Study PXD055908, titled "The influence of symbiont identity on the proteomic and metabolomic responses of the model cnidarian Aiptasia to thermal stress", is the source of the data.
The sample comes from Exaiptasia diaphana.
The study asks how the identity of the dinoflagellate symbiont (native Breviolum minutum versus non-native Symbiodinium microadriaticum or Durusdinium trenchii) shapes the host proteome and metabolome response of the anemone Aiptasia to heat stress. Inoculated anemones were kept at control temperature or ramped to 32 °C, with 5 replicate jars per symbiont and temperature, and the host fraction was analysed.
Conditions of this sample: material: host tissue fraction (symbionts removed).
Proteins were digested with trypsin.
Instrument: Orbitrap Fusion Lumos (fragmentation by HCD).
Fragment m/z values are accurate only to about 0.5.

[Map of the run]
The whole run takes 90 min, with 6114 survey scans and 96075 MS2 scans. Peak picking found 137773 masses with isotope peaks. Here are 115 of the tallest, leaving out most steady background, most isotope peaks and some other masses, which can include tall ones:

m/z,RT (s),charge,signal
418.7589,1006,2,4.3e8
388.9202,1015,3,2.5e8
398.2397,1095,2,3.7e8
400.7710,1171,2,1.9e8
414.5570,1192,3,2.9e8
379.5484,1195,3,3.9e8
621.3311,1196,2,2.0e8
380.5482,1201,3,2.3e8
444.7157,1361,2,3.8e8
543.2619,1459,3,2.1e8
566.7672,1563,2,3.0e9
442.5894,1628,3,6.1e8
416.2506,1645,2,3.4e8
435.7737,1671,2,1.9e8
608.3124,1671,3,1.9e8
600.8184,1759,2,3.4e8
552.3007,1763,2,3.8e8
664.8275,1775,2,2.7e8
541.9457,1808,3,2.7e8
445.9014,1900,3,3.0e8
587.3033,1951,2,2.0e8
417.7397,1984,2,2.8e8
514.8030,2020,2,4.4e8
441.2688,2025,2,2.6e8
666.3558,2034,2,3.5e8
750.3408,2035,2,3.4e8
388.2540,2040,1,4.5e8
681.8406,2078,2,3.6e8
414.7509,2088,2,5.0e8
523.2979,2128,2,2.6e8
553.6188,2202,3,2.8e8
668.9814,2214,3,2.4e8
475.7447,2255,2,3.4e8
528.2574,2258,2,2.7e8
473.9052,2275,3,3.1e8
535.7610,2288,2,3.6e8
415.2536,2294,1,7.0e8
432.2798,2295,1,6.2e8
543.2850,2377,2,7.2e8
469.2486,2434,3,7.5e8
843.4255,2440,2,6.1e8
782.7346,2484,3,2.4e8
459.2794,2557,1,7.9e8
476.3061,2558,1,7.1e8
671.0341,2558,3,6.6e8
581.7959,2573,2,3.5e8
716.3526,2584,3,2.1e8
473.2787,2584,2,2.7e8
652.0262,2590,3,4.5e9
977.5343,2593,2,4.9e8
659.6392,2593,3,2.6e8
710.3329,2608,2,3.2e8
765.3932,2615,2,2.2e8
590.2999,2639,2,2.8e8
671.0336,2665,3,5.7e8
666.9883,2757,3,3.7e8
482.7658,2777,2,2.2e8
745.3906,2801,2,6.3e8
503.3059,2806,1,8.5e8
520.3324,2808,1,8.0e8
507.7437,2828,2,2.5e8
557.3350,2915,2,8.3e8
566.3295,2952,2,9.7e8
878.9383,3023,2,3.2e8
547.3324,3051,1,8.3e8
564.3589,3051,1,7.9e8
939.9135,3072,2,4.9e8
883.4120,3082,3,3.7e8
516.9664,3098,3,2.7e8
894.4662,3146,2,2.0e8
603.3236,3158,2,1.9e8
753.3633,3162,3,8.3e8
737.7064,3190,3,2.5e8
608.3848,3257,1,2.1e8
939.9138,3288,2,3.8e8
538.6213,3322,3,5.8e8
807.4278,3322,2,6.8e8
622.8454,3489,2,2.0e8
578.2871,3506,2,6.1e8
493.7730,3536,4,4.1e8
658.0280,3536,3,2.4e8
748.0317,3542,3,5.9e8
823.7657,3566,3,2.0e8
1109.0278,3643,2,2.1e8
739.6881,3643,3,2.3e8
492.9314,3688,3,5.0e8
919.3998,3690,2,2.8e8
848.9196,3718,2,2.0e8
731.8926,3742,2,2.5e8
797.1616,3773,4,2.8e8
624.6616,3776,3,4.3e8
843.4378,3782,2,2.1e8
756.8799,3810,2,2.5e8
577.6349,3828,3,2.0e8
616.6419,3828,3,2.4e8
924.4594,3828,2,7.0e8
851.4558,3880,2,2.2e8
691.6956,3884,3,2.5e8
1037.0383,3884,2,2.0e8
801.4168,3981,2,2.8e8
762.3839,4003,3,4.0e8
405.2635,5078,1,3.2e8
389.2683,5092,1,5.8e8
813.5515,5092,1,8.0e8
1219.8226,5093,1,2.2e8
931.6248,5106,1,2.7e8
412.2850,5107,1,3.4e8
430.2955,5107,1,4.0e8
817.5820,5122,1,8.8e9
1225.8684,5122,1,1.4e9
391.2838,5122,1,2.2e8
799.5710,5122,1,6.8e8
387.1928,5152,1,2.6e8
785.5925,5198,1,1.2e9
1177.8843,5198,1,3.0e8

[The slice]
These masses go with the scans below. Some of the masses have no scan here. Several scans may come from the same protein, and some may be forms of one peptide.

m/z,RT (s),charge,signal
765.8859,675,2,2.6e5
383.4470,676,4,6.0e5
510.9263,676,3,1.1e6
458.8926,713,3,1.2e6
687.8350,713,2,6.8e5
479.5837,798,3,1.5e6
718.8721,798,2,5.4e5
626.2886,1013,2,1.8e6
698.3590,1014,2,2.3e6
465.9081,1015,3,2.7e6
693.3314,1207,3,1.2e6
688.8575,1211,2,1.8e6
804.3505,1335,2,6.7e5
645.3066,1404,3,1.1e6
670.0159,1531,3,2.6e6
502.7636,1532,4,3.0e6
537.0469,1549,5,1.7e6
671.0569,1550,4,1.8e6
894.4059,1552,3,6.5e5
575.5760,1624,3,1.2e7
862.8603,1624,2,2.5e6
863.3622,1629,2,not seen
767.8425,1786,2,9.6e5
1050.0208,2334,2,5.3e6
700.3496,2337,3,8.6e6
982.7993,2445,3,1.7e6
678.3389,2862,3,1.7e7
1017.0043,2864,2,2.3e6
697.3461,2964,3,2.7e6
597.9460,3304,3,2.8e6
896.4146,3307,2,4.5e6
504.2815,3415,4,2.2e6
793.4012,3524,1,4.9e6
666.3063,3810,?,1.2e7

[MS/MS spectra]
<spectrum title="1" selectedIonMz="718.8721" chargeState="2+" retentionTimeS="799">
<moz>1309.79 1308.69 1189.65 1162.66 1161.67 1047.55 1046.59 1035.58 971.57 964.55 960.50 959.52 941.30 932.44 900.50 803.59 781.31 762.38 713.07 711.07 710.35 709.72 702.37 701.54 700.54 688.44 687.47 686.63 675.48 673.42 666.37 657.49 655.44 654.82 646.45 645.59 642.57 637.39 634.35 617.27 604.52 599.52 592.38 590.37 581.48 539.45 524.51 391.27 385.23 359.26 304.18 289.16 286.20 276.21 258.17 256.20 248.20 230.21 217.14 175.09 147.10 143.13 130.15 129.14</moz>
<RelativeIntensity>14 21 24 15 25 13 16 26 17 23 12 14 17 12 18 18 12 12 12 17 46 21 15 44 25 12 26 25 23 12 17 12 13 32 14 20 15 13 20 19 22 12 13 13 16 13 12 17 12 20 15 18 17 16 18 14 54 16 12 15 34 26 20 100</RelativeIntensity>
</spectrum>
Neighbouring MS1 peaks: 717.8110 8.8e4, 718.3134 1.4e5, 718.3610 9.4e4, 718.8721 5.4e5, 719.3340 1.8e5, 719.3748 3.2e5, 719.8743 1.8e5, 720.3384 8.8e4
Putative peptide: KFDNEKANLETK (prob. 99%)
Protein: Rootletin-like coiled-coil domain-containing protein (A0A913X998)
Peak identities:
  129.14 y1-18
  248.20 y2 or a2
  710.35 precursor-18(2+)
  147.10 y1
  654.82 y11(2+)
  1161.67 y10
  1189.65 b10
  675.48 y6
  604.52 y5
  1308.69 y11
  359.26 y3-18
  634.35 b5
  617.27 b5-17
  258.17 b2-18
  803.59 y7
  391.27 b3
  230.21 y2-18
  1046.59 y9
  581.48 y10(2+)
  276.21 b2
  1162.66 y10 13C
  1309.79 y11 13C
  1047.55 y9 13C
  762.38 b6
  932.44 y8

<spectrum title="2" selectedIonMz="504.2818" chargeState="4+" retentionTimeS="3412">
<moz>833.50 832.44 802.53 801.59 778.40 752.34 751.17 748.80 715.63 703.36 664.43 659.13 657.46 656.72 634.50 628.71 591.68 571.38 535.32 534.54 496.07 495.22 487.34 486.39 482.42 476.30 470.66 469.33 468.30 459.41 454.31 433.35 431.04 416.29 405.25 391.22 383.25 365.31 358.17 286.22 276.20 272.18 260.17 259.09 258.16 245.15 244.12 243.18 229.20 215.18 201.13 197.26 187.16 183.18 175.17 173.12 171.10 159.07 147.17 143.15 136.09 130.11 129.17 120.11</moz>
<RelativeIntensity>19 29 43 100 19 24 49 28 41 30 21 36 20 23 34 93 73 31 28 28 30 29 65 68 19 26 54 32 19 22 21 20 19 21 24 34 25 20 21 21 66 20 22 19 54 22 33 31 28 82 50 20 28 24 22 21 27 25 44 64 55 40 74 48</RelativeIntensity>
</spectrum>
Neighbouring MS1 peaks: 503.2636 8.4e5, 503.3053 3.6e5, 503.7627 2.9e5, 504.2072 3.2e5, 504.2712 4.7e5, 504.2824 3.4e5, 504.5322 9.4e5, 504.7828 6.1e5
Putative peptide: LEGITALKDKLEAQLDEK (prob. 99%)
Protein: Rootletin-like coiled-coil domain-containing protein (A0A913X998)
Peak identities:
  801.59 y14(2+)
  215.18 a2
  129.17 y1-18
  591.68 y16(3+) or b11(2+)
  276.20 y2
  751.17 y13(2+)
  147.17 y1
  715.63 y12(2+)
  659.13 y11(2+)
  391.22 y3
  634.50 y17(3+)
  243.18 b2
  703.36 y6
  832.44 y7
  535.32 b10(2+)
  656.72 b12(2+)
  272.18 a3
  833.50 y7 13C

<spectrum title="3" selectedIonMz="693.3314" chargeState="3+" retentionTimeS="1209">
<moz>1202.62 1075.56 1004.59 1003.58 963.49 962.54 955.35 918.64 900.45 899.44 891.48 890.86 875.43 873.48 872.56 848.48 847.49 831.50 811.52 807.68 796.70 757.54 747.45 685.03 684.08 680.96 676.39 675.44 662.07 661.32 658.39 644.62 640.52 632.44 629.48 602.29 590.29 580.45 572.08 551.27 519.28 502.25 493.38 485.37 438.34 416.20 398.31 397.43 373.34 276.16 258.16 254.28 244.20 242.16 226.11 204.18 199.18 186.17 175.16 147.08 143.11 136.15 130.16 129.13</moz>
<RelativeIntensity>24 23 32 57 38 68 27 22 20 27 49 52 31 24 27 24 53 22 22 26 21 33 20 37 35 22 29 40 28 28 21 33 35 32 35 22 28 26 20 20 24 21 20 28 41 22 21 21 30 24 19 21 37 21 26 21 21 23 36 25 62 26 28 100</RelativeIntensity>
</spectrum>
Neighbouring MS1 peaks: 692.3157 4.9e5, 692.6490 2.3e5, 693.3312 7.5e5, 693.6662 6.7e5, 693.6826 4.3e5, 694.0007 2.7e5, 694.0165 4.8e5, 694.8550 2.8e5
Putative peptide: LRQSM[Oxidation]NEQIDGVTAENEK (prob. 99%)
Protein: Rootletin-like coiled-coil domain-containing protein (A0A913X998)
Peak identities:
  129.13 y1-18
  962.54 y9
  1003.58 b8
  847.49 y8
  438.34 b7(2+)
  963.49 y9 13C
  1004.59 b8 13C
  632.44 b5
  875.43 b7
  485.37 b4
  590.29 y5
  147.08 y1
  276.16 y2
  848.48 y8 13C
  519.28 y4
  1075.56 y10
  602.29 y11(2+)
  502.25 y4-17 or b8(2+)
  398.31 b3

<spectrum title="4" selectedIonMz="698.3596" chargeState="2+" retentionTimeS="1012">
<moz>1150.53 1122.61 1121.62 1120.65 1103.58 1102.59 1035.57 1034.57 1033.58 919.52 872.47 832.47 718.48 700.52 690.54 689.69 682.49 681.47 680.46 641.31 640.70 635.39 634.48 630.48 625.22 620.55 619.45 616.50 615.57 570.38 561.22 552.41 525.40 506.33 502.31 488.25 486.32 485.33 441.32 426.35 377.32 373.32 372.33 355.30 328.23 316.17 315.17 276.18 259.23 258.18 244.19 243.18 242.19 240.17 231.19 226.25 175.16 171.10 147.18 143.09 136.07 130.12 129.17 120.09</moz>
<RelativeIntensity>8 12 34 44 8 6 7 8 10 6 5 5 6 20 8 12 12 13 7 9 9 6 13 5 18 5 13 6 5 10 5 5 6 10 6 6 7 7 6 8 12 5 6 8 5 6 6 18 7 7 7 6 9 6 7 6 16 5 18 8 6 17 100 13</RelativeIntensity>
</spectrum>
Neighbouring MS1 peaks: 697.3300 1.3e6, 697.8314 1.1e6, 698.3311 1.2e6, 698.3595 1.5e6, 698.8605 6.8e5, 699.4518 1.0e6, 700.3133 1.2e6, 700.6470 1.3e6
Putative peptide: FKSNSNVLETEK (prob. 99%)
Protein: Rootletin-like coiled-coil domain-containing protein (A0A913X998)
Peak identities:
  129.17 y1-18
  1120.65 y10
  1121.62 y10 13C
  700.52 y6-18
  625.22 y11(2+) or b11(2+)
  276.18 y2 or b2
  147.18 y1
  619.45 y5
  689.69 precursor-18(2+)
  377.32 y3
  506.33 y4
  1033.58 y9
  1034.57 y9 13C
  718.48 y6
  919.52 y8
  488.25 y4-18
  620.55 y5 13C
  872.47 b8-18
  832.47 y7

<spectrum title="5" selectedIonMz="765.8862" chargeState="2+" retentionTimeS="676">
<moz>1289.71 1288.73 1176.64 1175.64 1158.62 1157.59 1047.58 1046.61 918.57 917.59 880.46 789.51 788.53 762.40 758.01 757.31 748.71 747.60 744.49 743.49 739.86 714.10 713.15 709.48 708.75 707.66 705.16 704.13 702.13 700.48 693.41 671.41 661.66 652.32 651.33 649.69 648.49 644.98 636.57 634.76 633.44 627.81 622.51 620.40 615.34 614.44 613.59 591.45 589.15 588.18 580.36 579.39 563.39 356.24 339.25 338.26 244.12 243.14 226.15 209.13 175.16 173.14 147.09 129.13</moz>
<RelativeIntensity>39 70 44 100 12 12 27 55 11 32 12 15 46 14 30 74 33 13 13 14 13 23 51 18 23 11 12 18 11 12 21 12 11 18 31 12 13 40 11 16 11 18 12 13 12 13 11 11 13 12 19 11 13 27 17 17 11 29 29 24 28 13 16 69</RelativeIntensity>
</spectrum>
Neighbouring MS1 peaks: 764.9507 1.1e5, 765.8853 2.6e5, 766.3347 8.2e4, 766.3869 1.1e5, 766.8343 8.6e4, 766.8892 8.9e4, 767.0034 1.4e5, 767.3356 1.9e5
Putative peptide: NKLEEEHANYKR (prob. 99%)
Protein: Rootletin-like coiled-coil domain-containing protein (A0A913X998)
Peak identities:
  1175.64 y9
  757.31 precursor-18(2+)
  1288.73 y10
  1046.61 y8
  788.53 y6
  1176.64 y9 13C
  644.98 y10(2+)
  1289.71 y10 13C
  917.59 y7
  651.33 y5
  226.15 b2-17
  243.14 b2
  175.16 y1
  356.24 b3
  580.36 y4
  339.25 b3-17
  338.26 b3-18
  789.51 y6 13C
  743.49 b6
  614.44 b5
  563.39 y4-17
  880.46 b7
  1158.62 y9-17
  1157.59 y9-18
  633.44 y5-18
  918.57 y7 13C

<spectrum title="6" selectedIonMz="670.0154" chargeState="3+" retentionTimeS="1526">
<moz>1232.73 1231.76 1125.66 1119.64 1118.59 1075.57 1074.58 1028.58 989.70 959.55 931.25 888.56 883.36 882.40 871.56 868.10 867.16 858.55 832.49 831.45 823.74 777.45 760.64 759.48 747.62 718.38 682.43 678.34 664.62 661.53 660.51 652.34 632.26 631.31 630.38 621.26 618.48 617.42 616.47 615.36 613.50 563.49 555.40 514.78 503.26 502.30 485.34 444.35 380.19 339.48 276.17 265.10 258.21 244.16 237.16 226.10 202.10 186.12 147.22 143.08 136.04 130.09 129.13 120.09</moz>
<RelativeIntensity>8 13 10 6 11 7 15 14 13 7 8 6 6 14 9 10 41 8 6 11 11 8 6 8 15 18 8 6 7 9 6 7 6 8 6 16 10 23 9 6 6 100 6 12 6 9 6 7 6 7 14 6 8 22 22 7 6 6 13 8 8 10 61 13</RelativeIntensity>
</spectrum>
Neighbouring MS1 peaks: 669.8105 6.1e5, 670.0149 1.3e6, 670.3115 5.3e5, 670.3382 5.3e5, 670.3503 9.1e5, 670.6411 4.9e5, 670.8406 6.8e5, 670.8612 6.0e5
Against scan 4, the neutral mass is about 612.32 Da heavier. Shared peaks include that scan's y1. Shifted by that mass: scan 4's y3 to 989.70 (y8 here), y4 to 1118.59 (y9 here), y5 to 1231.76 (y10 here).
Putative peptide: FKSNSNVLETEKQNLEK (prob. 99%)
Protein: Rootletin-like coiled-coil domain-containing protein (A0A913X998)
Peak identities:
  129.13 y1-18
  867.16 y15(2+) or b15(2+)
  621.26 y16(3+)
  276.17 y2
  989.70 y8
  120.09 immonium F
  1231.76 y10
  147.22 y1
  823.74 y14(2+)
  1118.59 y9
  616.47 y10(2+) or b11-18(2+)
  871.56 y7-17
  759.48 y6
  1232.73 y10 13C
  931.25 y16(2+)
  777.45 b7
  631.31 y5
  485.34 y4-18
  888.56 y7
  1119.64 y9 13C
  678.34 b6

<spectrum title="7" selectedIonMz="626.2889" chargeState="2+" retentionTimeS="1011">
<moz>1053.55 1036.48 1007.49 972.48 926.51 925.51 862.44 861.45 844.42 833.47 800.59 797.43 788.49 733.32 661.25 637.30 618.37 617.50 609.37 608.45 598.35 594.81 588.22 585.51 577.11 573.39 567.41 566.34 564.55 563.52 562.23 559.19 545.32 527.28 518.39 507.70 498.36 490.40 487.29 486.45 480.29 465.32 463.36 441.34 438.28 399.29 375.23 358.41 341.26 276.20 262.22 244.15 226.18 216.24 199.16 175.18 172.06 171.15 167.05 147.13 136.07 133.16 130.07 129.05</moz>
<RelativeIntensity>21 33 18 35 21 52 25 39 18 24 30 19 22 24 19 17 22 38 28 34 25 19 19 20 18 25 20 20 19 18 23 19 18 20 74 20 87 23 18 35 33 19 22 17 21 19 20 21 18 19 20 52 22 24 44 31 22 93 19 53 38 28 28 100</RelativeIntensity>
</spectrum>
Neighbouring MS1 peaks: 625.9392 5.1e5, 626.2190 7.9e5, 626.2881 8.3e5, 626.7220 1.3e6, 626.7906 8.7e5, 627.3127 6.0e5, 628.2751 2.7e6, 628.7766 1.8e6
Putative peptide: VVQGAC[Carbamidomethyl]M[Oxidation]DLDK (prob. 99%)
Protein: Rootletin-like coiled-coil domain-containing protein (A0A913X998)
Peak identities:
  129.05 y1-18
  171.15 a2
  147.13 y1
  925.51 y8
  199.16 b2
  617.50 precursor-18(2+)
  972.48 b9-18
  598.35 b6-17
  490.40 y4
  463.36 y8(2+)
  1053.55 y9
  926.51 y8 13C
  438.28 b5-17
  262.22 y2
  527.28 y9(2+)
  375.23 y3
  399.29 y6(2+)
  797.43 y6
  637.30 y5

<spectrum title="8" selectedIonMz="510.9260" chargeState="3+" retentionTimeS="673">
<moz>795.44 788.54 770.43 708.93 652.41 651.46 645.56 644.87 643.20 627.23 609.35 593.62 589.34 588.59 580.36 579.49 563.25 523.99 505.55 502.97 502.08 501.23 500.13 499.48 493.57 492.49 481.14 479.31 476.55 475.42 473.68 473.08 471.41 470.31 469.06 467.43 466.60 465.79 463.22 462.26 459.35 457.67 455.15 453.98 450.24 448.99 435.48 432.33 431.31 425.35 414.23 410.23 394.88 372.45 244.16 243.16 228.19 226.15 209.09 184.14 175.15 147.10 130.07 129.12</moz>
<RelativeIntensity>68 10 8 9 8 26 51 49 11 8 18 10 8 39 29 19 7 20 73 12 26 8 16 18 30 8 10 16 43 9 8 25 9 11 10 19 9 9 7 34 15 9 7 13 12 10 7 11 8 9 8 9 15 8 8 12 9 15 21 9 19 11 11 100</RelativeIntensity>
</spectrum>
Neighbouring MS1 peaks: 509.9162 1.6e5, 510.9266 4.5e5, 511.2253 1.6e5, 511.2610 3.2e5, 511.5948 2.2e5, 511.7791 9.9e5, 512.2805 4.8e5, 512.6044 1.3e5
The same neutral mass as scan 5, in a different charge state and at about the same time. The peaks in common include scan 5's b2, y1, y4, y5, y6 and y10(2+).
Putative peptide: NKLEEEHANYKR (prob. 99%)
Protein: Rootletin-like coiled-coil domain-containing protein (A0A913X998)
Peak identities:
  644.87 y10(2+)
  476.55 b8(2+)
  588.59 y9(2+)
  580.36 y4
  651.46 y5
  523.99 y8(2+)
  175.15 y1
  226.15 b2-17
  394.88 y6(2+)
  459.35 y7(2+)
  243.16 b2
  788.54 y6
  708.93 y11(2+)
  652.41 y5 13C
  372.45 b6(2+)
  563.25 y4-17

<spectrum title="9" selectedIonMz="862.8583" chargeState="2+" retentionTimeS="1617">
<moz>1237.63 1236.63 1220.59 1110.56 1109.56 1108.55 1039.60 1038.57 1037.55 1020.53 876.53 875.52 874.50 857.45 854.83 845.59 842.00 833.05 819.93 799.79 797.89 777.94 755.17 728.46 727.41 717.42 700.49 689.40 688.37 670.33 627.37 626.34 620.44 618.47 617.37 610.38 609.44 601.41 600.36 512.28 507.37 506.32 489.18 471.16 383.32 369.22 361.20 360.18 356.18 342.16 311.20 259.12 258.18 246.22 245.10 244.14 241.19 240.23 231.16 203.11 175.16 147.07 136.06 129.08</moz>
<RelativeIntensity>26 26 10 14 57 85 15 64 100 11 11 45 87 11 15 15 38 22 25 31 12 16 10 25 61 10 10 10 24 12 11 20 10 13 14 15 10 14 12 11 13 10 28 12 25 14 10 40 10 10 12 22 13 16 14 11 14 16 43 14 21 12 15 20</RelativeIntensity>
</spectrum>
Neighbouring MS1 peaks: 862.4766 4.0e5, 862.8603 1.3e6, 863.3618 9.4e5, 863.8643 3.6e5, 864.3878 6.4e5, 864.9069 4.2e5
Putative peptide: DDEEQAYFTNEHAR (prob. 99%)
Protein: Rootletin-like coiled-coil domain-containing protein (A0A913X998)
Peak identities:
  1037.55 y8
  874.50 y7
  1108.55 y9
  1038.57 y8 13C
  727.41 y6
  1109.56 y9 13C
  875.52 y7 13C
  231.16 b2
  360.18 b3
  489.18 b4
  1236.63 y10
  728.46 y6 13C
  383.32 y3
  688.37 b6
  175.16 y1
  626.34 y5
  246.22 y2
  136.06 immonium Y
  203.11 a2
  617.37 b5
  471.16 b4-18
  670.33 b6-18
  512.28 y4
  1020.53 y8-17
  857.45 y7-17
  627.37 y5 13C
  689.40 b6 13C
  342.16 b3-18
  361.20 b3 13C

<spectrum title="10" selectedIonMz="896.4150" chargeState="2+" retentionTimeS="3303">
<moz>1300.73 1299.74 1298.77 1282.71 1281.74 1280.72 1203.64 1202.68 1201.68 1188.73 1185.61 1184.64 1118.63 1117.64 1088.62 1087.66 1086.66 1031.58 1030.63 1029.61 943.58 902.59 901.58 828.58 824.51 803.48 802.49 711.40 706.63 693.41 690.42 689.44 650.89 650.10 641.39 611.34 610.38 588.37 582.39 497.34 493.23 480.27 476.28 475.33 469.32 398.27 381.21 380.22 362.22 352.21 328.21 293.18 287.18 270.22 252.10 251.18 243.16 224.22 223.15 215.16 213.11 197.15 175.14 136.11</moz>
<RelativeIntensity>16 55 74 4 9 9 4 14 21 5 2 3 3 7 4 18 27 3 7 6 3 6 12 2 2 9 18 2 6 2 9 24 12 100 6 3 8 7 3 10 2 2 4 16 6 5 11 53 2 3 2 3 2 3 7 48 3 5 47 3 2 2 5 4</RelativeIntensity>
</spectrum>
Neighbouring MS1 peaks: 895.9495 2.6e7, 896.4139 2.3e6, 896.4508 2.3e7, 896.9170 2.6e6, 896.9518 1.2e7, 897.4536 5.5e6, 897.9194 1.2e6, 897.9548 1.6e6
Putative peptide: ESEEEASSDLENALIR (prob. 90%)
Protein: Rootletin-like coiled-coil domain-containing protein (A0A913X998)
Peak identities:
  475.33 b4
  1030.63 y9
  1117.64 y10
  175.14 y1
  1188.73 y11
  476.28 b4 13C
  1118.63 y10 13C
  270.22 y2-18
  1031.58 y9 13C
  943.58 y8
  828.58 y7
  328.21 b3-18

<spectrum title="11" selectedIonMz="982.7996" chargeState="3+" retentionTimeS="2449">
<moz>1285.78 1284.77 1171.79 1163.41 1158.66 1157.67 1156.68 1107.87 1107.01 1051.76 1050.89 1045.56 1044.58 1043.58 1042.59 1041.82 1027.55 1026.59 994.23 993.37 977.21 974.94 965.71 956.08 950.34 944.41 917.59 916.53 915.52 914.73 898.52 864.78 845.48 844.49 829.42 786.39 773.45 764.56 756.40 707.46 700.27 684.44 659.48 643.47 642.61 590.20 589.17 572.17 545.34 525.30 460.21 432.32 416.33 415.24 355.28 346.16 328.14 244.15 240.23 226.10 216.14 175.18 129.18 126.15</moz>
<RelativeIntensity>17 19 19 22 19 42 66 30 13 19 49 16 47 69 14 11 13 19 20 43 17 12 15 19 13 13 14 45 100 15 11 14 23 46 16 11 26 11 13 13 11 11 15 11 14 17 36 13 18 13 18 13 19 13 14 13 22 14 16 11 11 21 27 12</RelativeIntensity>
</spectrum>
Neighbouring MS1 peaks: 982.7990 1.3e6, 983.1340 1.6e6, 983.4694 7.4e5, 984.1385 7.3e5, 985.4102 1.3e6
Putative peptide: QSM[Oxidation]NEQIDGVTAENEKLQAANNELQR (prob. 99%)
Protein: Rootletin-like coiled-coil domain-containing protein (A0A913X998)
Peak identities:
  915.52 y8
  1043.58 y9
  1156.68 y10
  1050.89 y19(2+)
  1044.58 y9 13C
  844.49 y7
  916.53 y8 13C
  993.37 y18(2+)
  1157.67 y10 13C
  589.17 b5-17
  773.45 y6
  845.48 y7 13C
  175.18 y1
  416.33 y3
  1284.77 y11
  1026.59 y9-17
  545.34 y4
  460.21 b4-17
  590.20 b5-17 13C
  1285.78 y11 13C
  829.42 b7-18 or y14(2+)
  659.48 y5
  864.78 y15(2+)
  944.41 b8-18
  1027.55 y9-17 13C
  346.16 b3-17
  707.46 y12(2+)
  756.40 y6-17
  1107.01 y20(2+)
  898.52 y8-17
  764.56 y13(2+)
  216.14 b2

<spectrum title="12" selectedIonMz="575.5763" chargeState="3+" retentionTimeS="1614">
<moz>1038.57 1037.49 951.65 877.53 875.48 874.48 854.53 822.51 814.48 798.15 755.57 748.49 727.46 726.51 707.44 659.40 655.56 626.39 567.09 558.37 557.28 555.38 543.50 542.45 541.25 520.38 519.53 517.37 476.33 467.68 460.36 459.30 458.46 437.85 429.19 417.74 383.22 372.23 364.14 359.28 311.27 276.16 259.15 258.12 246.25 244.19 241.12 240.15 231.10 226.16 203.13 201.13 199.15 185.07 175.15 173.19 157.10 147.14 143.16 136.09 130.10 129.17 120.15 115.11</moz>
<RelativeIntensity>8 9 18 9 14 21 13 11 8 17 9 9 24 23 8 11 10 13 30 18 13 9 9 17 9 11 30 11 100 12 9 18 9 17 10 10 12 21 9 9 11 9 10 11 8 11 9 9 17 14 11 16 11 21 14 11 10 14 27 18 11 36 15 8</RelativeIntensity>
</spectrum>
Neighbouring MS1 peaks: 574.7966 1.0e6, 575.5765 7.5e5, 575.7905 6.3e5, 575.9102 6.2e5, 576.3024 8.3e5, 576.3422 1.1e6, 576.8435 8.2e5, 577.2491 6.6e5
The same neutral mass as scan 9, at another charge and at about the same time. Recurring here: that scan's b2, y1, y2, y3, y5, y6, y7 and y8.
Putative peptide: DDEEQAYFTNEHAR (prob. 99%)
Protein: Rootletin-like coiled-coil domain-containing protein (A0A913X998)
Peak identities:
  519.53 y8(2+)
  727.46 y6
  874.48 y7
  136.09 immonium Y
  437.85 y7(2+)
  231.10 b2
  120.15 immonium F
  175.15 y1
  875.48 y7 13C
  626.39 y5
  383.22 y3
  203.13 a2
  157.10 y1-18
  1037.49 y8
  246.25 y2

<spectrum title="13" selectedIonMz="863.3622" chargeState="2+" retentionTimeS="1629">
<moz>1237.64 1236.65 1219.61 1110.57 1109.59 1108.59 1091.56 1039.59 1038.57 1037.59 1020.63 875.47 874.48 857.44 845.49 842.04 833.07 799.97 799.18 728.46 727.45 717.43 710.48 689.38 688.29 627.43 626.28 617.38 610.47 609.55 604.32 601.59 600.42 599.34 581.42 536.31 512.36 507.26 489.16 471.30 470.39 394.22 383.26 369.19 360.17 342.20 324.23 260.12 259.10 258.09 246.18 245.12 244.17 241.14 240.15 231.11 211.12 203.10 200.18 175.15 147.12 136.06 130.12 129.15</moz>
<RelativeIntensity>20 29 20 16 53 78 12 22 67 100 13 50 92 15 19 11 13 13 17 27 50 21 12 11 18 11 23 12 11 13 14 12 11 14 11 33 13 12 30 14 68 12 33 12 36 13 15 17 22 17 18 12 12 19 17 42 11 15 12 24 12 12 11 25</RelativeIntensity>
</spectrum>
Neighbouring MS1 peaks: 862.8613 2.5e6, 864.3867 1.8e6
Putative peptide: DDEEQAYFTNEHAR selected as M+1 (prob. 99%)
Protein: Rootletin-like coiled-coil domain-containing protein (A0A913X998)
Peak identities:
  1037.59 y8
  874.48 y7
  1108.59 y9
  1038.57 y8 13C
  1109.59 y9 13C
  875.47 y7 13C
  727.45 y6
  231.11 b2
  360.17 b3
  383.26 y3
  489.16 b4
  1236.65 y10
  728.46 y6 13C
  175.15 y1
  626.28 y5
  1237.64 y10 13C
  1219.61 y10-17
  246.18 y2
  688.29 b6
  203.10 a2
  857.44 y7-17
  599.34 b5-18
  512.36 y4
  342.20 b3-18
  136.06 immonium Y
  1091.56 y9-17
  617.38 b5
  627.43 y5 13C

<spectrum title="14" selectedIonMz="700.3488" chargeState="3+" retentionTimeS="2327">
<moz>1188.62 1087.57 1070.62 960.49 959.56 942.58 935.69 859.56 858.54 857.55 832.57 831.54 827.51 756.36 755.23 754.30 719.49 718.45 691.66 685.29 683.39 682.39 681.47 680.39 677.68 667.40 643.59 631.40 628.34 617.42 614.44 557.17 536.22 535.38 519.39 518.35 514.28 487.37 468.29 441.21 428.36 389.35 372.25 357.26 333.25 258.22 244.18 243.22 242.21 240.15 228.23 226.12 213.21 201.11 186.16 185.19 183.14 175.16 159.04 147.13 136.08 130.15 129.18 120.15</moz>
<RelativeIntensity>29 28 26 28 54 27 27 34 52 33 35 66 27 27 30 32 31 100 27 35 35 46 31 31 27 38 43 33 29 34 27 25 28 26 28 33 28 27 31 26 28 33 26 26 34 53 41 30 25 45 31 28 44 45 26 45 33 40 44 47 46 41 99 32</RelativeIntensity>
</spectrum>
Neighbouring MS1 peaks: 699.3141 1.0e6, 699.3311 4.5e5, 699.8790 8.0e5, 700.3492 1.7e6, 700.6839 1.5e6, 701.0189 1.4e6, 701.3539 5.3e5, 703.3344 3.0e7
Putative peptide: EQLDQAAAANQQLSLENQK (prob. 99%)
Protein: Rootletin-like coiled-coil domain-containing protein (A0A913X998)
Peak identities:
  718.45 y6
  129.18 y1-18
  831.54 y7
  959.56 y8
  258.22 b2
  147.13 y1
  682.39 b13-18(2+)
  240.15 b2-18
  667.40 b6-18
  685.29 b6
  832.57 y7 13C
  631.40 y5
  518.35 y4
  389.35 y3
  468.29 b4-18
  719.49 y6 13C
  1087.57 y9
  960.49 y8 13C
  614.44 b5 or y5-17
  942.58 y8-17
  691.66 b13(2+)
  827.51 b8
  1070.62 y9-17
  535.38 y9-18(2+)
  372.25 y3-17

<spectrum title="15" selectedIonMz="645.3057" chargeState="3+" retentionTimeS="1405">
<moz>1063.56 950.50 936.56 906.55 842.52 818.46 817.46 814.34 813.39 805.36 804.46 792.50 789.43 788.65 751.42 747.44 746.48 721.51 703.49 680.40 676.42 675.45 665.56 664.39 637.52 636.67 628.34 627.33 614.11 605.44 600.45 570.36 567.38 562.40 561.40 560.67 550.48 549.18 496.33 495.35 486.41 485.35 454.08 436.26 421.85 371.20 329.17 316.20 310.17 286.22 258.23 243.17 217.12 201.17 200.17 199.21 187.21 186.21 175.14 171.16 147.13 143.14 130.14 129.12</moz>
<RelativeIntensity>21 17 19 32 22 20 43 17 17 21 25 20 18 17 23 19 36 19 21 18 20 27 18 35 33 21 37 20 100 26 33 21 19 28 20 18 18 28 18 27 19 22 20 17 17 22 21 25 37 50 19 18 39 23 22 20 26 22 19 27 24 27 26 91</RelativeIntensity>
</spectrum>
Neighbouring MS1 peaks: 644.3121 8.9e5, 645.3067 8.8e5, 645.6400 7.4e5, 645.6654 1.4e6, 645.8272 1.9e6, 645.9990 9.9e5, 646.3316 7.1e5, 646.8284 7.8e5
Putative peptide: NLRGM[Oxidation]DANTQAALEEER (prob. 80%)
Protein: Rootletin-like coiled-coil domain-containing protein (A0A913X998), if the peptide is right
Peak identities:
  817.46 y7
  217.12 y3(2+)
  746.48 y6
  562.40 y4
  495.35 b9(2+)
  675.45 y5
  751.42 b14(2+)
  200.17 a2
  570.36 b5-18
  703.49 b6
  818.46 y7 13C
  175.14 y1
  550.48 b10-18(2+)

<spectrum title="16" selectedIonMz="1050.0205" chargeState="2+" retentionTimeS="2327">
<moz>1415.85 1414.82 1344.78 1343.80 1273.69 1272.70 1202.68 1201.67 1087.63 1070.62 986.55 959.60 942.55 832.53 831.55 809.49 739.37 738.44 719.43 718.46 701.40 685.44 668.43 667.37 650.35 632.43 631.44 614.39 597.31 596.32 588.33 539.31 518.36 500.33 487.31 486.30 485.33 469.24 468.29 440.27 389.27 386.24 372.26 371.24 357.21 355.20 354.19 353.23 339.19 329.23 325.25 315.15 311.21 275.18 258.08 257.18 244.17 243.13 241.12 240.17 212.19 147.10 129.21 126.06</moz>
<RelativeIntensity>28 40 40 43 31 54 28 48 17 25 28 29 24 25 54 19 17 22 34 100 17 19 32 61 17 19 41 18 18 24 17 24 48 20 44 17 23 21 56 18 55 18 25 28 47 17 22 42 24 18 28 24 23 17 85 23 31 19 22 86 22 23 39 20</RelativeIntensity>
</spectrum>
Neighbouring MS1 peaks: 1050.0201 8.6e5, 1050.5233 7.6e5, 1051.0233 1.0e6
The same neutral mass as scan 14, at another charge and at about the same time. The peaks in common include that scan's y1, y3, y4, y5, y6, y7, y8 and y9.
Putative peptide: EQLDQAAAANQQLSLENQK (prob. 99%)
Protein: Rootletin-like coiled-coil domain-containing protein (A0A913X998)
Peak identities:
  718.46 y6
  240.17 b2-18
  258.08 b2
  667.37 b6-18
  468.29 b4-18
  389.27 y3
  1272.70 y11
  831.55 y7
  518.36 y4
  1201.67 y10
  1343.80 y12
  353.23 b3-18
  631.44 y5
  1414.82 y13
  1344.78 y12 13C
  129.21 y1-18
  719.43 y6 13C
  668.43 b6-18 13C
  1273.69 y11 13C
  959.60 y8
  1415.85 y13 13C
  1202.68 y10 13C
  371.24 b3
  832.53 y7 13C
  1070.62 y9-17
  596.32 b5-18
  942.55 y8-17
  147.10 y1
  257.18 y2-18
  738.44 b7-18
  500.33 y4-18
  809.49 b8-18
  632.43 y5 13C
  685.44 b6
  614.39 b5
  486.30 b4
  275.18 y2
  1087.63 y9
  701.40 y6-17

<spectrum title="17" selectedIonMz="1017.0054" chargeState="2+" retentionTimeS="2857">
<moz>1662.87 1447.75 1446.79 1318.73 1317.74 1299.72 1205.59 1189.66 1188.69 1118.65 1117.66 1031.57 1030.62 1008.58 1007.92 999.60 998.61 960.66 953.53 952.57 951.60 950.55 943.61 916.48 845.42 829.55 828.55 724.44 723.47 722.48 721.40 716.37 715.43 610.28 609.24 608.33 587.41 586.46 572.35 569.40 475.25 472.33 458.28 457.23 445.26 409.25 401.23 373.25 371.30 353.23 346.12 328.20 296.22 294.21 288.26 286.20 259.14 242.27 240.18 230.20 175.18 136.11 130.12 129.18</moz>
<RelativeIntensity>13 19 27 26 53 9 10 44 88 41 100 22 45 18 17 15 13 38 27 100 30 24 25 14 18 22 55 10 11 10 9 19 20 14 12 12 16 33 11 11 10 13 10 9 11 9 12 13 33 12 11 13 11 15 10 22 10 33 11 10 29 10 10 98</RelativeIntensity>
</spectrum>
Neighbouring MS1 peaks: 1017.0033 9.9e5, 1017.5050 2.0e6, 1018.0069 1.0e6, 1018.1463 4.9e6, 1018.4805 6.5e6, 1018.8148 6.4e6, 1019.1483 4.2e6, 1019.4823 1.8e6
Relative to scan 10, this peptide measures about 241.18 Da heavier. The peaks in common include that scan's y1, y7, y8, y9, y10 and y11. Shifted by that mass: scan 10's b4 to 716.37 (b6 here).
Putative peptide: LKESEEEASSDLENALIR (prob. 99%)
Protein: Rootletin-like coiled-coil domain-containing protein (A0A913X998)
Peak identities:
  1117.66 y10
  1188.69 y11
  828.55 y7
  1317.74 y12
  1030.62 y9
  1189.66 y11 13C
  1118.65 y10 13C
  960.66 y17(2+)
  242.27 b2
  586.46 y5
  371.30 b3
  951.60 y17-18(2+)
  175.18 y1
  1446.79 y13
  943.61 y8
  1031.57 y9 13C
  829.55 y7 13C
  715.43 y6
  716.37 b6
  1447.75 b13
  845.42 b7
  1007.92 precursor-18(2+)
  587.41 b5
  916.48 b8
  1662.87 y15
  472.33 y4
  401.23 y3
  353.23 b3-18
  569.40 b5-18 or y5-17
  288.26 y2
  1205.59 b11
  458.28 b4
  1299.72 y12-18

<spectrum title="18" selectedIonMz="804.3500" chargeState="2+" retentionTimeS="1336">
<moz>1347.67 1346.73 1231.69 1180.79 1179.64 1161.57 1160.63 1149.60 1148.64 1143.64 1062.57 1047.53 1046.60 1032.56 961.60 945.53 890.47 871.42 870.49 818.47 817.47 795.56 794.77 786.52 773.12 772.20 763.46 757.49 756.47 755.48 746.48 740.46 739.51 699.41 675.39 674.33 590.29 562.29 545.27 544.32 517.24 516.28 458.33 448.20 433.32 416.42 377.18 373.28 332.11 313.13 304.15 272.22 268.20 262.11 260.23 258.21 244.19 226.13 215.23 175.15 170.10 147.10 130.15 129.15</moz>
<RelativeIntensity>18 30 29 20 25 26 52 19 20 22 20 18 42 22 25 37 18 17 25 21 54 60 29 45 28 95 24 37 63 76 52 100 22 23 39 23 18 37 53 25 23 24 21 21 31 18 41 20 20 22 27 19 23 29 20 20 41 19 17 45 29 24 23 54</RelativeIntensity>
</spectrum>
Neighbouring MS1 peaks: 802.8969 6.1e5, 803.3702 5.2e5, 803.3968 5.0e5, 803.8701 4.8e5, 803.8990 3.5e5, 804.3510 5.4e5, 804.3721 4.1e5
Putative peptide: [Carbamidomethyl]-GM[Oxidation]DANTQAALEEER (prob. 85%)
Protein: Rootletin-like coiled-coil domain-containing protein (A0A913X998)
Peak identities:
  795.56 precursor-18(2+)
  817.47 y7
  545.27 b5-17 or y4-17
  746.48 y6
  1160.63 y10
  175.15 y1
  1046.60 y9
  377.18 b3
  244.19 b2-18
  675.39 y5
  945.53 y8
  562.29 y4 or b5
  433.32 y3
  1346.73 y12
  262.11 b2
  1231.69 y11
  304.15 y2
  1161.57 y10 13C
  544.32 y4-18 or b5-18
  1143.64 y10-17
  448.20 b4
  818.47 y7 13C
  1047.53 y9 13C
  1347.67 y12 13C

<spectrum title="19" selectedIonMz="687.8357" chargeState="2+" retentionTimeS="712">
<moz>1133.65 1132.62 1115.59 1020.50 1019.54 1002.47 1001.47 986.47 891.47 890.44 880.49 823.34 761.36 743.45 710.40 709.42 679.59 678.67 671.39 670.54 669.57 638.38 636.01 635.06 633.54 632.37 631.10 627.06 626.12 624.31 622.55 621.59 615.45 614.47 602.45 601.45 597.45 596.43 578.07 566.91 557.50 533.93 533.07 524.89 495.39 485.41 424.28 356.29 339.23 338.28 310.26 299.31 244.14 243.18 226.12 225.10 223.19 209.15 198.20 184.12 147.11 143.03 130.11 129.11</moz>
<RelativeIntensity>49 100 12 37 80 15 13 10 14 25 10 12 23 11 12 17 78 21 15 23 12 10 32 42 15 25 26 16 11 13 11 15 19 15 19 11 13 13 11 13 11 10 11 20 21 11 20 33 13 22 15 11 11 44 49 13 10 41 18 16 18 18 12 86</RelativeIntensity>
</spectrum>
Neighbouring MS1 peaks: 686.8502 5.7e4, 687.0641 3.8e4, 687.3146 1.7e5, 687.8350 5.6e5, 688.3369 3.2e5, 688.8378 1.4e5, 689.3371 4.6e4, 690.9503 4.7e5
Compared with scan 8, this peptide measures about 156.10 Da lighter. Shared peaks include that scan's b2. Moved by the same mass, divided by the ion's charge: scan 8's y4 to 424.28 (y3 here), y5 to 495.39 (y4 here), y6 to 632.37 (y5 here), y10(2+) to 566.91 (y9(2+) here), y11(2+) to 631.10 (y10(2+) here).
Putative peptide: NKLEEEHANYK (prob. 99%)
Protein: Rootletin-like coiled-coil domain-containing protein (A0A913X998)
Peak identities:
  1132.62 y9
  129.11 y1-18
  1019.54 y8
  226.12 b2-17
  1133.65 y9 13C
  243.18 b2
  1020.50 y8 13C
  356.29 b3
  631.10 y10(2+)
  890.44 y7
  632.37 y5
  761.36 y6
  338.28 b3-18
  495.39 y4
  424.28 y3
  147.11 y1
  1002.47 y8-17
  310.26 y2
  891.47 y7 13C
  596.43 b5-18
  566.91 y9(2+)
  1001.47 y8-18
  225.10 b2-18
  1115.59 y9-17
  485.41 b4
  743.45 b6
  880.49 b7

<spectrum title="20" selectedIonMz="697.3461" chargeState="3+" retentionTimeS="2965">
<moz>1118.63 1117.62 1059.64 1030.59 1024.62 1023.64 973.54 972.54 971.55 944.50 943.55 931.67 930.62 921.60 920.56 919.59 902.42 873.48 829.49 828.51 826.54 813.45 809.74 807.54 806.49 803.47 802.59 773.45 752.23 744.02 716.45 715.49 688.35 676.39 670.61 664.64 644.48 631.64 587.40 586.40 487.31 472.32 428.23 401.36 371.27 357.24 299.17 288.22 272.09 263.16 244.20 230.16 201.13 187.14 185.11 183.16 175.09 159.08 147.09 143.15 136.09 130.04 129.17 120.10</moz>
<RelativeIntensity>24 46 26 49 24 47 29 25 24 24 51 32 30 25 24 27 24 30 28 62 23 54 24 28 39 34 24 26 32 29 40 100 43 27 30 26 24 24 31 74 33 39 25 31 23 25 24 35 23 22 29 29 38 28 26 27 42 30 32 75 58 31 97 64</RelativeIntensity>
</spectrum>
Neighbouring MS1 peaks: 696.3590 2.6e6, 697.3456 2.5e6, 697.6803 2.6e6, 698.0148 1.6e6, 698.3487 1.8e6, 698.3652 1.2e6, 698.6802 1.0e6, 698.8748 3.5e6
Relative to scan 17, this peptide measures about 57.02 Da heavier. The peaks in common include that scan's y3, y4, y5, y6, y7, y8, y9 and y10. Shifted by that mass: scan 17's b2 to 299.17, b3 to 428.23, b5 to 644.48, b6 to 773.45, b7 to 902.42.
Putative peptide: [Carbamidomethyl]-LKESEEEASSDLENALIR (prob. 50%); or LK[Carbamidomethyl]ESEEEASSDLENALIR (prob. 5%)
Protein: Rootletin-like coiled-coil domain-containing protein (A0A913X998), if the peptide is right
Peak identities for the first candidate:
  715.49 y6
  143.15 a1
  586.40 y5
  828.51 y7
  943.55 y8
  1030.59 y9
  1117.62 y10
  688.35 b12(2+)
  175.09 y1
  716.45 y6 13C
  472.32 y4
  201.13 y3(2+)
  288.22 y2
  487.31 b8(2+) or a4
  401.36 y3
  587.40 y5 13C
  973.54 b8
  744.02 b13-18(2+)
  829.49 y7 13C
  773.45 b6
  428.23 b3
  944.50 y8 13C
  644.48 b5
  1118.63 y10 13C
  902.42 b7
  299.17 b2
  809.74 b14(2+)

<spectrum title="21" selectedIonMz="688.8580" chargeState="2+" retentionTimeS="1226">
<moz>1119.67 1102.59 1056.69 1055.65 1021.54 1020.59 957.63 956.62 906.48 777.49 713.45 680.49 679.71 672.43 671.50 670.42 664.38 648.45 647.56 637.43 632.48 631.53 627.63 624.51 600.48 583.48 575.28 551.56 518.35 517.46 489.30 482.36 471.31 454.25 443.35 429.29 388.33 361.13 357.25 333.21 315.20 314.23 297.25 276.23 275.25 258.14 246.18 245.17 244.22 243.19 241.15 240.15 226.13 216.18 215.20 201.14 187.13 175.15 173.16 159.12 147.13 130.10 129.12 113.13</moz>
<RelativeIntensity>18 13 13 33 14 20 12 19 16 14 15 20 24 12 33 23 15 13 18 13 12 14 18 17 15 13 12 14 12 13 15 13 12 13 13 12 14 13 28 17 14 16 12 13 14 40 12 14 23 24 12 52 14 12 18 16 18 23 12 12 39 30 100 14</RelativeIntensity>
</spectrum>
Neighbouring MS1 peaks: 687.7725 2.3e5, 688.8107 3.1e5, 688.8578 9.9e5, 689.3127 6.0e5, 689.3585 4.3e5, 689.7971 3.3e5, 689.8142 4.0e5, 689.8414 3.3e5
Putative peptide: EKVNEIM[Oxidation]ELQK (prob. 99%)
Protein: Rootletin-like coiled-coil domain-containing protein (A0A913X998)
Peak identities:
  129.12 y1-18
  240.15 b2-18
  258.14 b2
  147.13 y1
  357.25 b3
  1020.59 y8
  1119.67 y9
  624.51 y10(2+)
  906.48 y7
  713.45 b6
  664.38 y5
  1021.54 y8 13C
  388.33 y3
  777.49 y6
  275.25 y2
  1102.59 b9
  517.46 y4
  454.25 b4-17
  443.35 a4
  471.31 b4

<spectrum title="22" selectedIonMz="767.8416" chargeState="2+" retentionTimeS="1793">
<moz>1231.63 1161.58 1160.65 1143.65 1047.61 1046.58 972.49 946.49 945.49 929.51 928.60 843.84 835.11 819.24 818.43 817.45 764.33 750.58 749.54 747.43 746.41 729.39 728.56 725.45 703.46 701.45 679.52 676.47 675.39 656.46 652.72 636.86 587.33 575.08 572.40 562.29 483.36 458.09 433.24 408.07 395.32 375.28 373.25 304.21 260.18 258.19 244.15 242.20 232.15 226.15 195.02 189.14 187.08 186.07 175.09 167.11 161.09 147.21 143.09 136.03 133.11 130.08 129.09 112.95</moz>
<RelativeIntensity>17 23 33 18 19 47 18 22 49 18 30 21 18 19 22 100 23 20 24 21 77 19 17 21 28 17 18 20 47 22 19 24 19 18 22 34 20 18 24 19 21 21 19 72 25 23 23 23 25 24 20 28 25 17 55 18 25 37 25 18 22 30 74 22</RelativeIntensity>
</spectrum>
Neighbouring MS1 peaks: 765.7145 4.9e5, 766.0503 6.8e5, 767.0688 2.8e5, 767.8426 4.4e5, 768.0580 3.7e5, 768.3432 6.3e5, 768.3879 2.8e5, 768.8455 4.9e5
Against scan 18, the neutral mass is about 73.02 Da lighter. Shared peaks include scan 18's y3, y5, y6, y7, y8, y9, y10 and y11. Moved by the same mass: scan 18's b2 to 189.14, b4 to 375.28.
Putative peptide: GMDANTQAALEEER (prob. 99%)
Protein: Rootletin-like coiled-coil domain-containing protein (A0A913X998)
Peak identities:
  817.45 y7
  746.41 y6
  304.21 y2
  175.09 y1
  945.49 y8
  675.39 y5
  1046.58 y9
  562.29 y4
  1160.65 y10
  189.14 b2
  161.09 a2
  433.24 y3
  1161.58 y10 13C
  818.43 y7 13C
  946.49 y8 13C
  747.43 y6 13C
  375.28 b4
  676.47 y5 13C
  1047.61 y9 13C
  729.39 y6-17
  1231.63 y11

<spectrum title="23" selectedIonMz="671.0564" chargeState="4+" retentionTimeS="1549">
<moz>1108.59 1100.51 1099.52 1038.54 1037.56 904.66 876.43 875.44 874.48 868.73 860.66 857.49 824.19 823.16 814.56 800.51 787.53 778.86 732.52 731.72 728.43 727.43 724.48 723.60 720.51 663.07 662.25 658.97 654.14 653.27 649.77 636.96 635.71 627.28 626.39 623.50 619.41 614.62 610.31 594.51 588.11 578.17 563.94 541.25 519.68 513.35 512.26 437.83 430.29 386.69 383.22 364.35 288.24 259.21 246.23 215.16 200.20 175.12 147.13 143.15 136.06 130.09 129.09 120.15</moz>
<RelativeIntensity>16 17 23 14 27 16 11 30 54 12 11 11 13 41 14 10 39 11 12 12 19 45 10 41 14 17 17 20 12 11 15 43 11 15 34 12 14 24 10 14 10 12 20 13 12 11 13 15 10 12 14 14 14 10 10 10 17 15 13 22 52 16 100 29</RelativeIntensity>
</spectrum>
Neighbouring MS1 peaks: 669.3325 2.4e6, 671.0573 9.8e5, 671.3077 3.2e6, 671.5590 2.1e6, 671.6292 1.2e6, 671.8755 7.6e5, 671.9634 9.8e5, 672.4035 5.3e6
Against scan 12, this peptide measures about 956.49 Da heavier. Shared peaks include that scan's y1, y2, y3, y5, y6, y7, y7(2+) and y8.
Putative peptide: AKEEIETRDDEEQAYFTNEHAR (prob. 99%)
Protein: Rootletin-like coiled-coil domain-containing protein (A0A913X998)
Peak identities:
  874.48 y7
  136.06 immonium Y
  727.43 y6
  823.16 b14(2+)
  723.60 b12(2+)
  787.53 b13(2+)
  626.39 y5
  875.44 y7 13C
  120.15 immonium F
  1037.56 y8
  658.97 b11(2+)
  728.43 y6 13C
  200.20 b2
  1108.59 y9
  904.66 b15(2+)
  175.12 y1
  437.83 y7(2+)
  627.28 y5 13C
  594.51 b10(2+)
  383.22 y3
  364.35 y6(2+)
  1038.54 y8 13C
  512.26 y4
  857.49 y7-17
  430.29 a4
  246.23 y2

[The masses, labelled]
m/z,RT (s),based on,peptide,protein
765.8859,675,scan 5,NKLEEEHANYKR,Rootletin-like coiled-coil domain-containing protein (A0A913X998)
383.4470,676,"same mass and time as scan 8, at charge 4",NKLEEEHANYKR,Rootletin-like coiled-coil domain-containing protein (A0A913X998)
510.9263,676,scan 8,NKLEEEHANYKR,Rootletin-like coiled-coil domain-containing protein (A0A913X998)
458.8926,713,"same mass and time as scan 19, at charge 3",NKLEEEHANYK,Rootletin-like coiled-coil domain-containing protein (A0A913X998)
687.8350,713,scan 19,NKLEEEHANYK,Rootletin-like coiled-coil domain-containing protein (A0A913X998)
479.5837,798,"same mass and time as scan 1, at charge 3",KFDNEKANLETK,Rootletin-like coiled-coil domain-containing protein (A0A913X998)
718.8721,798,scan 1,KFDNEKANLETK,Rootletin-like coiled-coil domain-containing protein (A0A913X998)
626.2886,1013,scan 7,VVQGAC[Carbamidomethyl]M[Oxidation]DLDK,Rootletin-like coiled-coil domain-containing protein (A0A913X998)
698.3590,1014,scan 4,FKSNSNVLETEK,Rootletin-like coiled-coil domain-containing protein (A0A913X998)
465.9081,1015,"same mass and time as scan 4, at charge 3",FKSNSNVLETEK,Rootletin-like coiled-coil domain-containing protein (A0A913X998)
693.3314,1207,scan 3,LRQSM[Oxidation]NEQIDGVTAENEK,Rootletin-like coiled-coil domain-containing protein (A0A913X998)
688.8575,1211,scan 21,EKVNEIM[Oxidation]ELQK,Rootletin-like coiled-coil domain-containing protein (A0A913X998)
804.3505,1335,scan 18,[Carbamidomethyl]-GM[Oxidation]DANTQAALEEER,Rootletin-like coiled-coil domain-containing protein (A0A913X998)
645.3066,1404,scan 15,NLRGM[Oxidation]DANTQAALEEER (uncertain),"Rootletin-like coiled-coil domain-containing protein (A0A913X998), if the peptide is right"
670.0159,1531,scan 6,FKSNSNVLETEKQNLEK,Rootletin-like coiled-coil domain-containing protein (A0A913X998)
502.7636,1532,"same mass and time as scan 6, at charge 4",FKSNSNVLETEKQNLEK,Rootletin-like coiled-coil domain-containing protein (A0A913X998)
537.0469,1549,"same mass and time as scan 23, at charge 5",AKEEIETRDDEEQAYFTNEHAR,Rootletin-like coiled-coil domain-containing protein (A0A913X998)
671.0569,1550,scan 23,AKEEIETRDDEEQAYFTNEHAR,Rootletin-like coiled-coil domain-containing protein (A0A913X998)
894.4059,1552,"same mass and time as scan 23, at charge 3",AKEEIETRDDEEQAYFTNEHAR,Rootletin-like coiled-coil domain-containing protein (A0A913X998)
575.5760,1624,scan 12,DDEEQAYFTNEHAR,Rootletin-like coiled-coil domain-containing protein (A0A913X998)
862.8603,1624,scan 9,DDEEQAYFTNEHAR,Rootletin-like coiled-coil domain-containing protein (A0A913X998)
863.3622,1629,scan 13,DDEEQAYFTNEHAR selected as M+1,Rootletin-like coiled-coil domain-containing protein (A0A913X998)
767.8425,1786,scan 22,GMDANTQAALEEER,Rootletin-like coiled-coil domain-containing protein (A0A913X998)
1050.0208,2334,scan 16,EQLDQAAAANQQLSLENQK,Rootletin-like coiled-coil domain-containing protein (A0A913X998)
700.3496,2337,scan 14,EQLDQAAAANQQLSLENQK,Rootletin-like coiled-coil domain-containing protein (A0A913X998)
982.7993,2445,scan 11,QSM[Oxidation]NEQIDGVTAENEKLQAANNELQR,Rootletin-like coiled-coil domain-containing protein (A0A913X998)
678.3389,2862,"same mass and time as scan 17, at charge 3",LKESEEEASSDLENALIR,Rootletin-like coiled-coil domain-containing protein (A0A913X998)
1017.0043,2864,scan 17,LKESEEEASSDLENALIR,Rootletin-like coiled-coil domain-containing protein (A0A913X998)
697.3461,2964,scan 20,[Carbamidomethyl]-LKESEEEASSDLENALIR (uncertain),"Rootletin-like coiled-coil domain-containing protein (A0A913X998), if the peptide is right"
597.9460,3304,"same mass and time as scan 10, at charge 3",ESEEEASSDLENALIR,Rootletin-like coiled-coil domain-containing protein (A0A913X998)
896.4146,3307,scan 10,ESEEEASSDLENALIR,Rootletin-like coiled-coil domain-containing protein (A0A913X998)
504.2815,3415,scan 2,LEGITALKDKLEAQLDEK,Rootletin-like coiled-coil domain-containing protein (A0A913X998)
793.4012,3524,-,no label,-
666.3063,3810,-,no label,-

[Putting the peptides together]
- Scans 1, 2, 3, 4, 5, 6, 7, 8, 9, 10, 11, 12, 13, 14, 16, 17, 18, 19, 21, 22 and 23: 16 peptides of Rootletin-like coiled-coil domain-containing protein (A0A913X998). These scans cover residues 167-178, 243-260, 280-298, 306-327, 366-376, 380-393, 405-445 and 635-679 of its 2159 residues. Scans 15 and 20 may belong here too.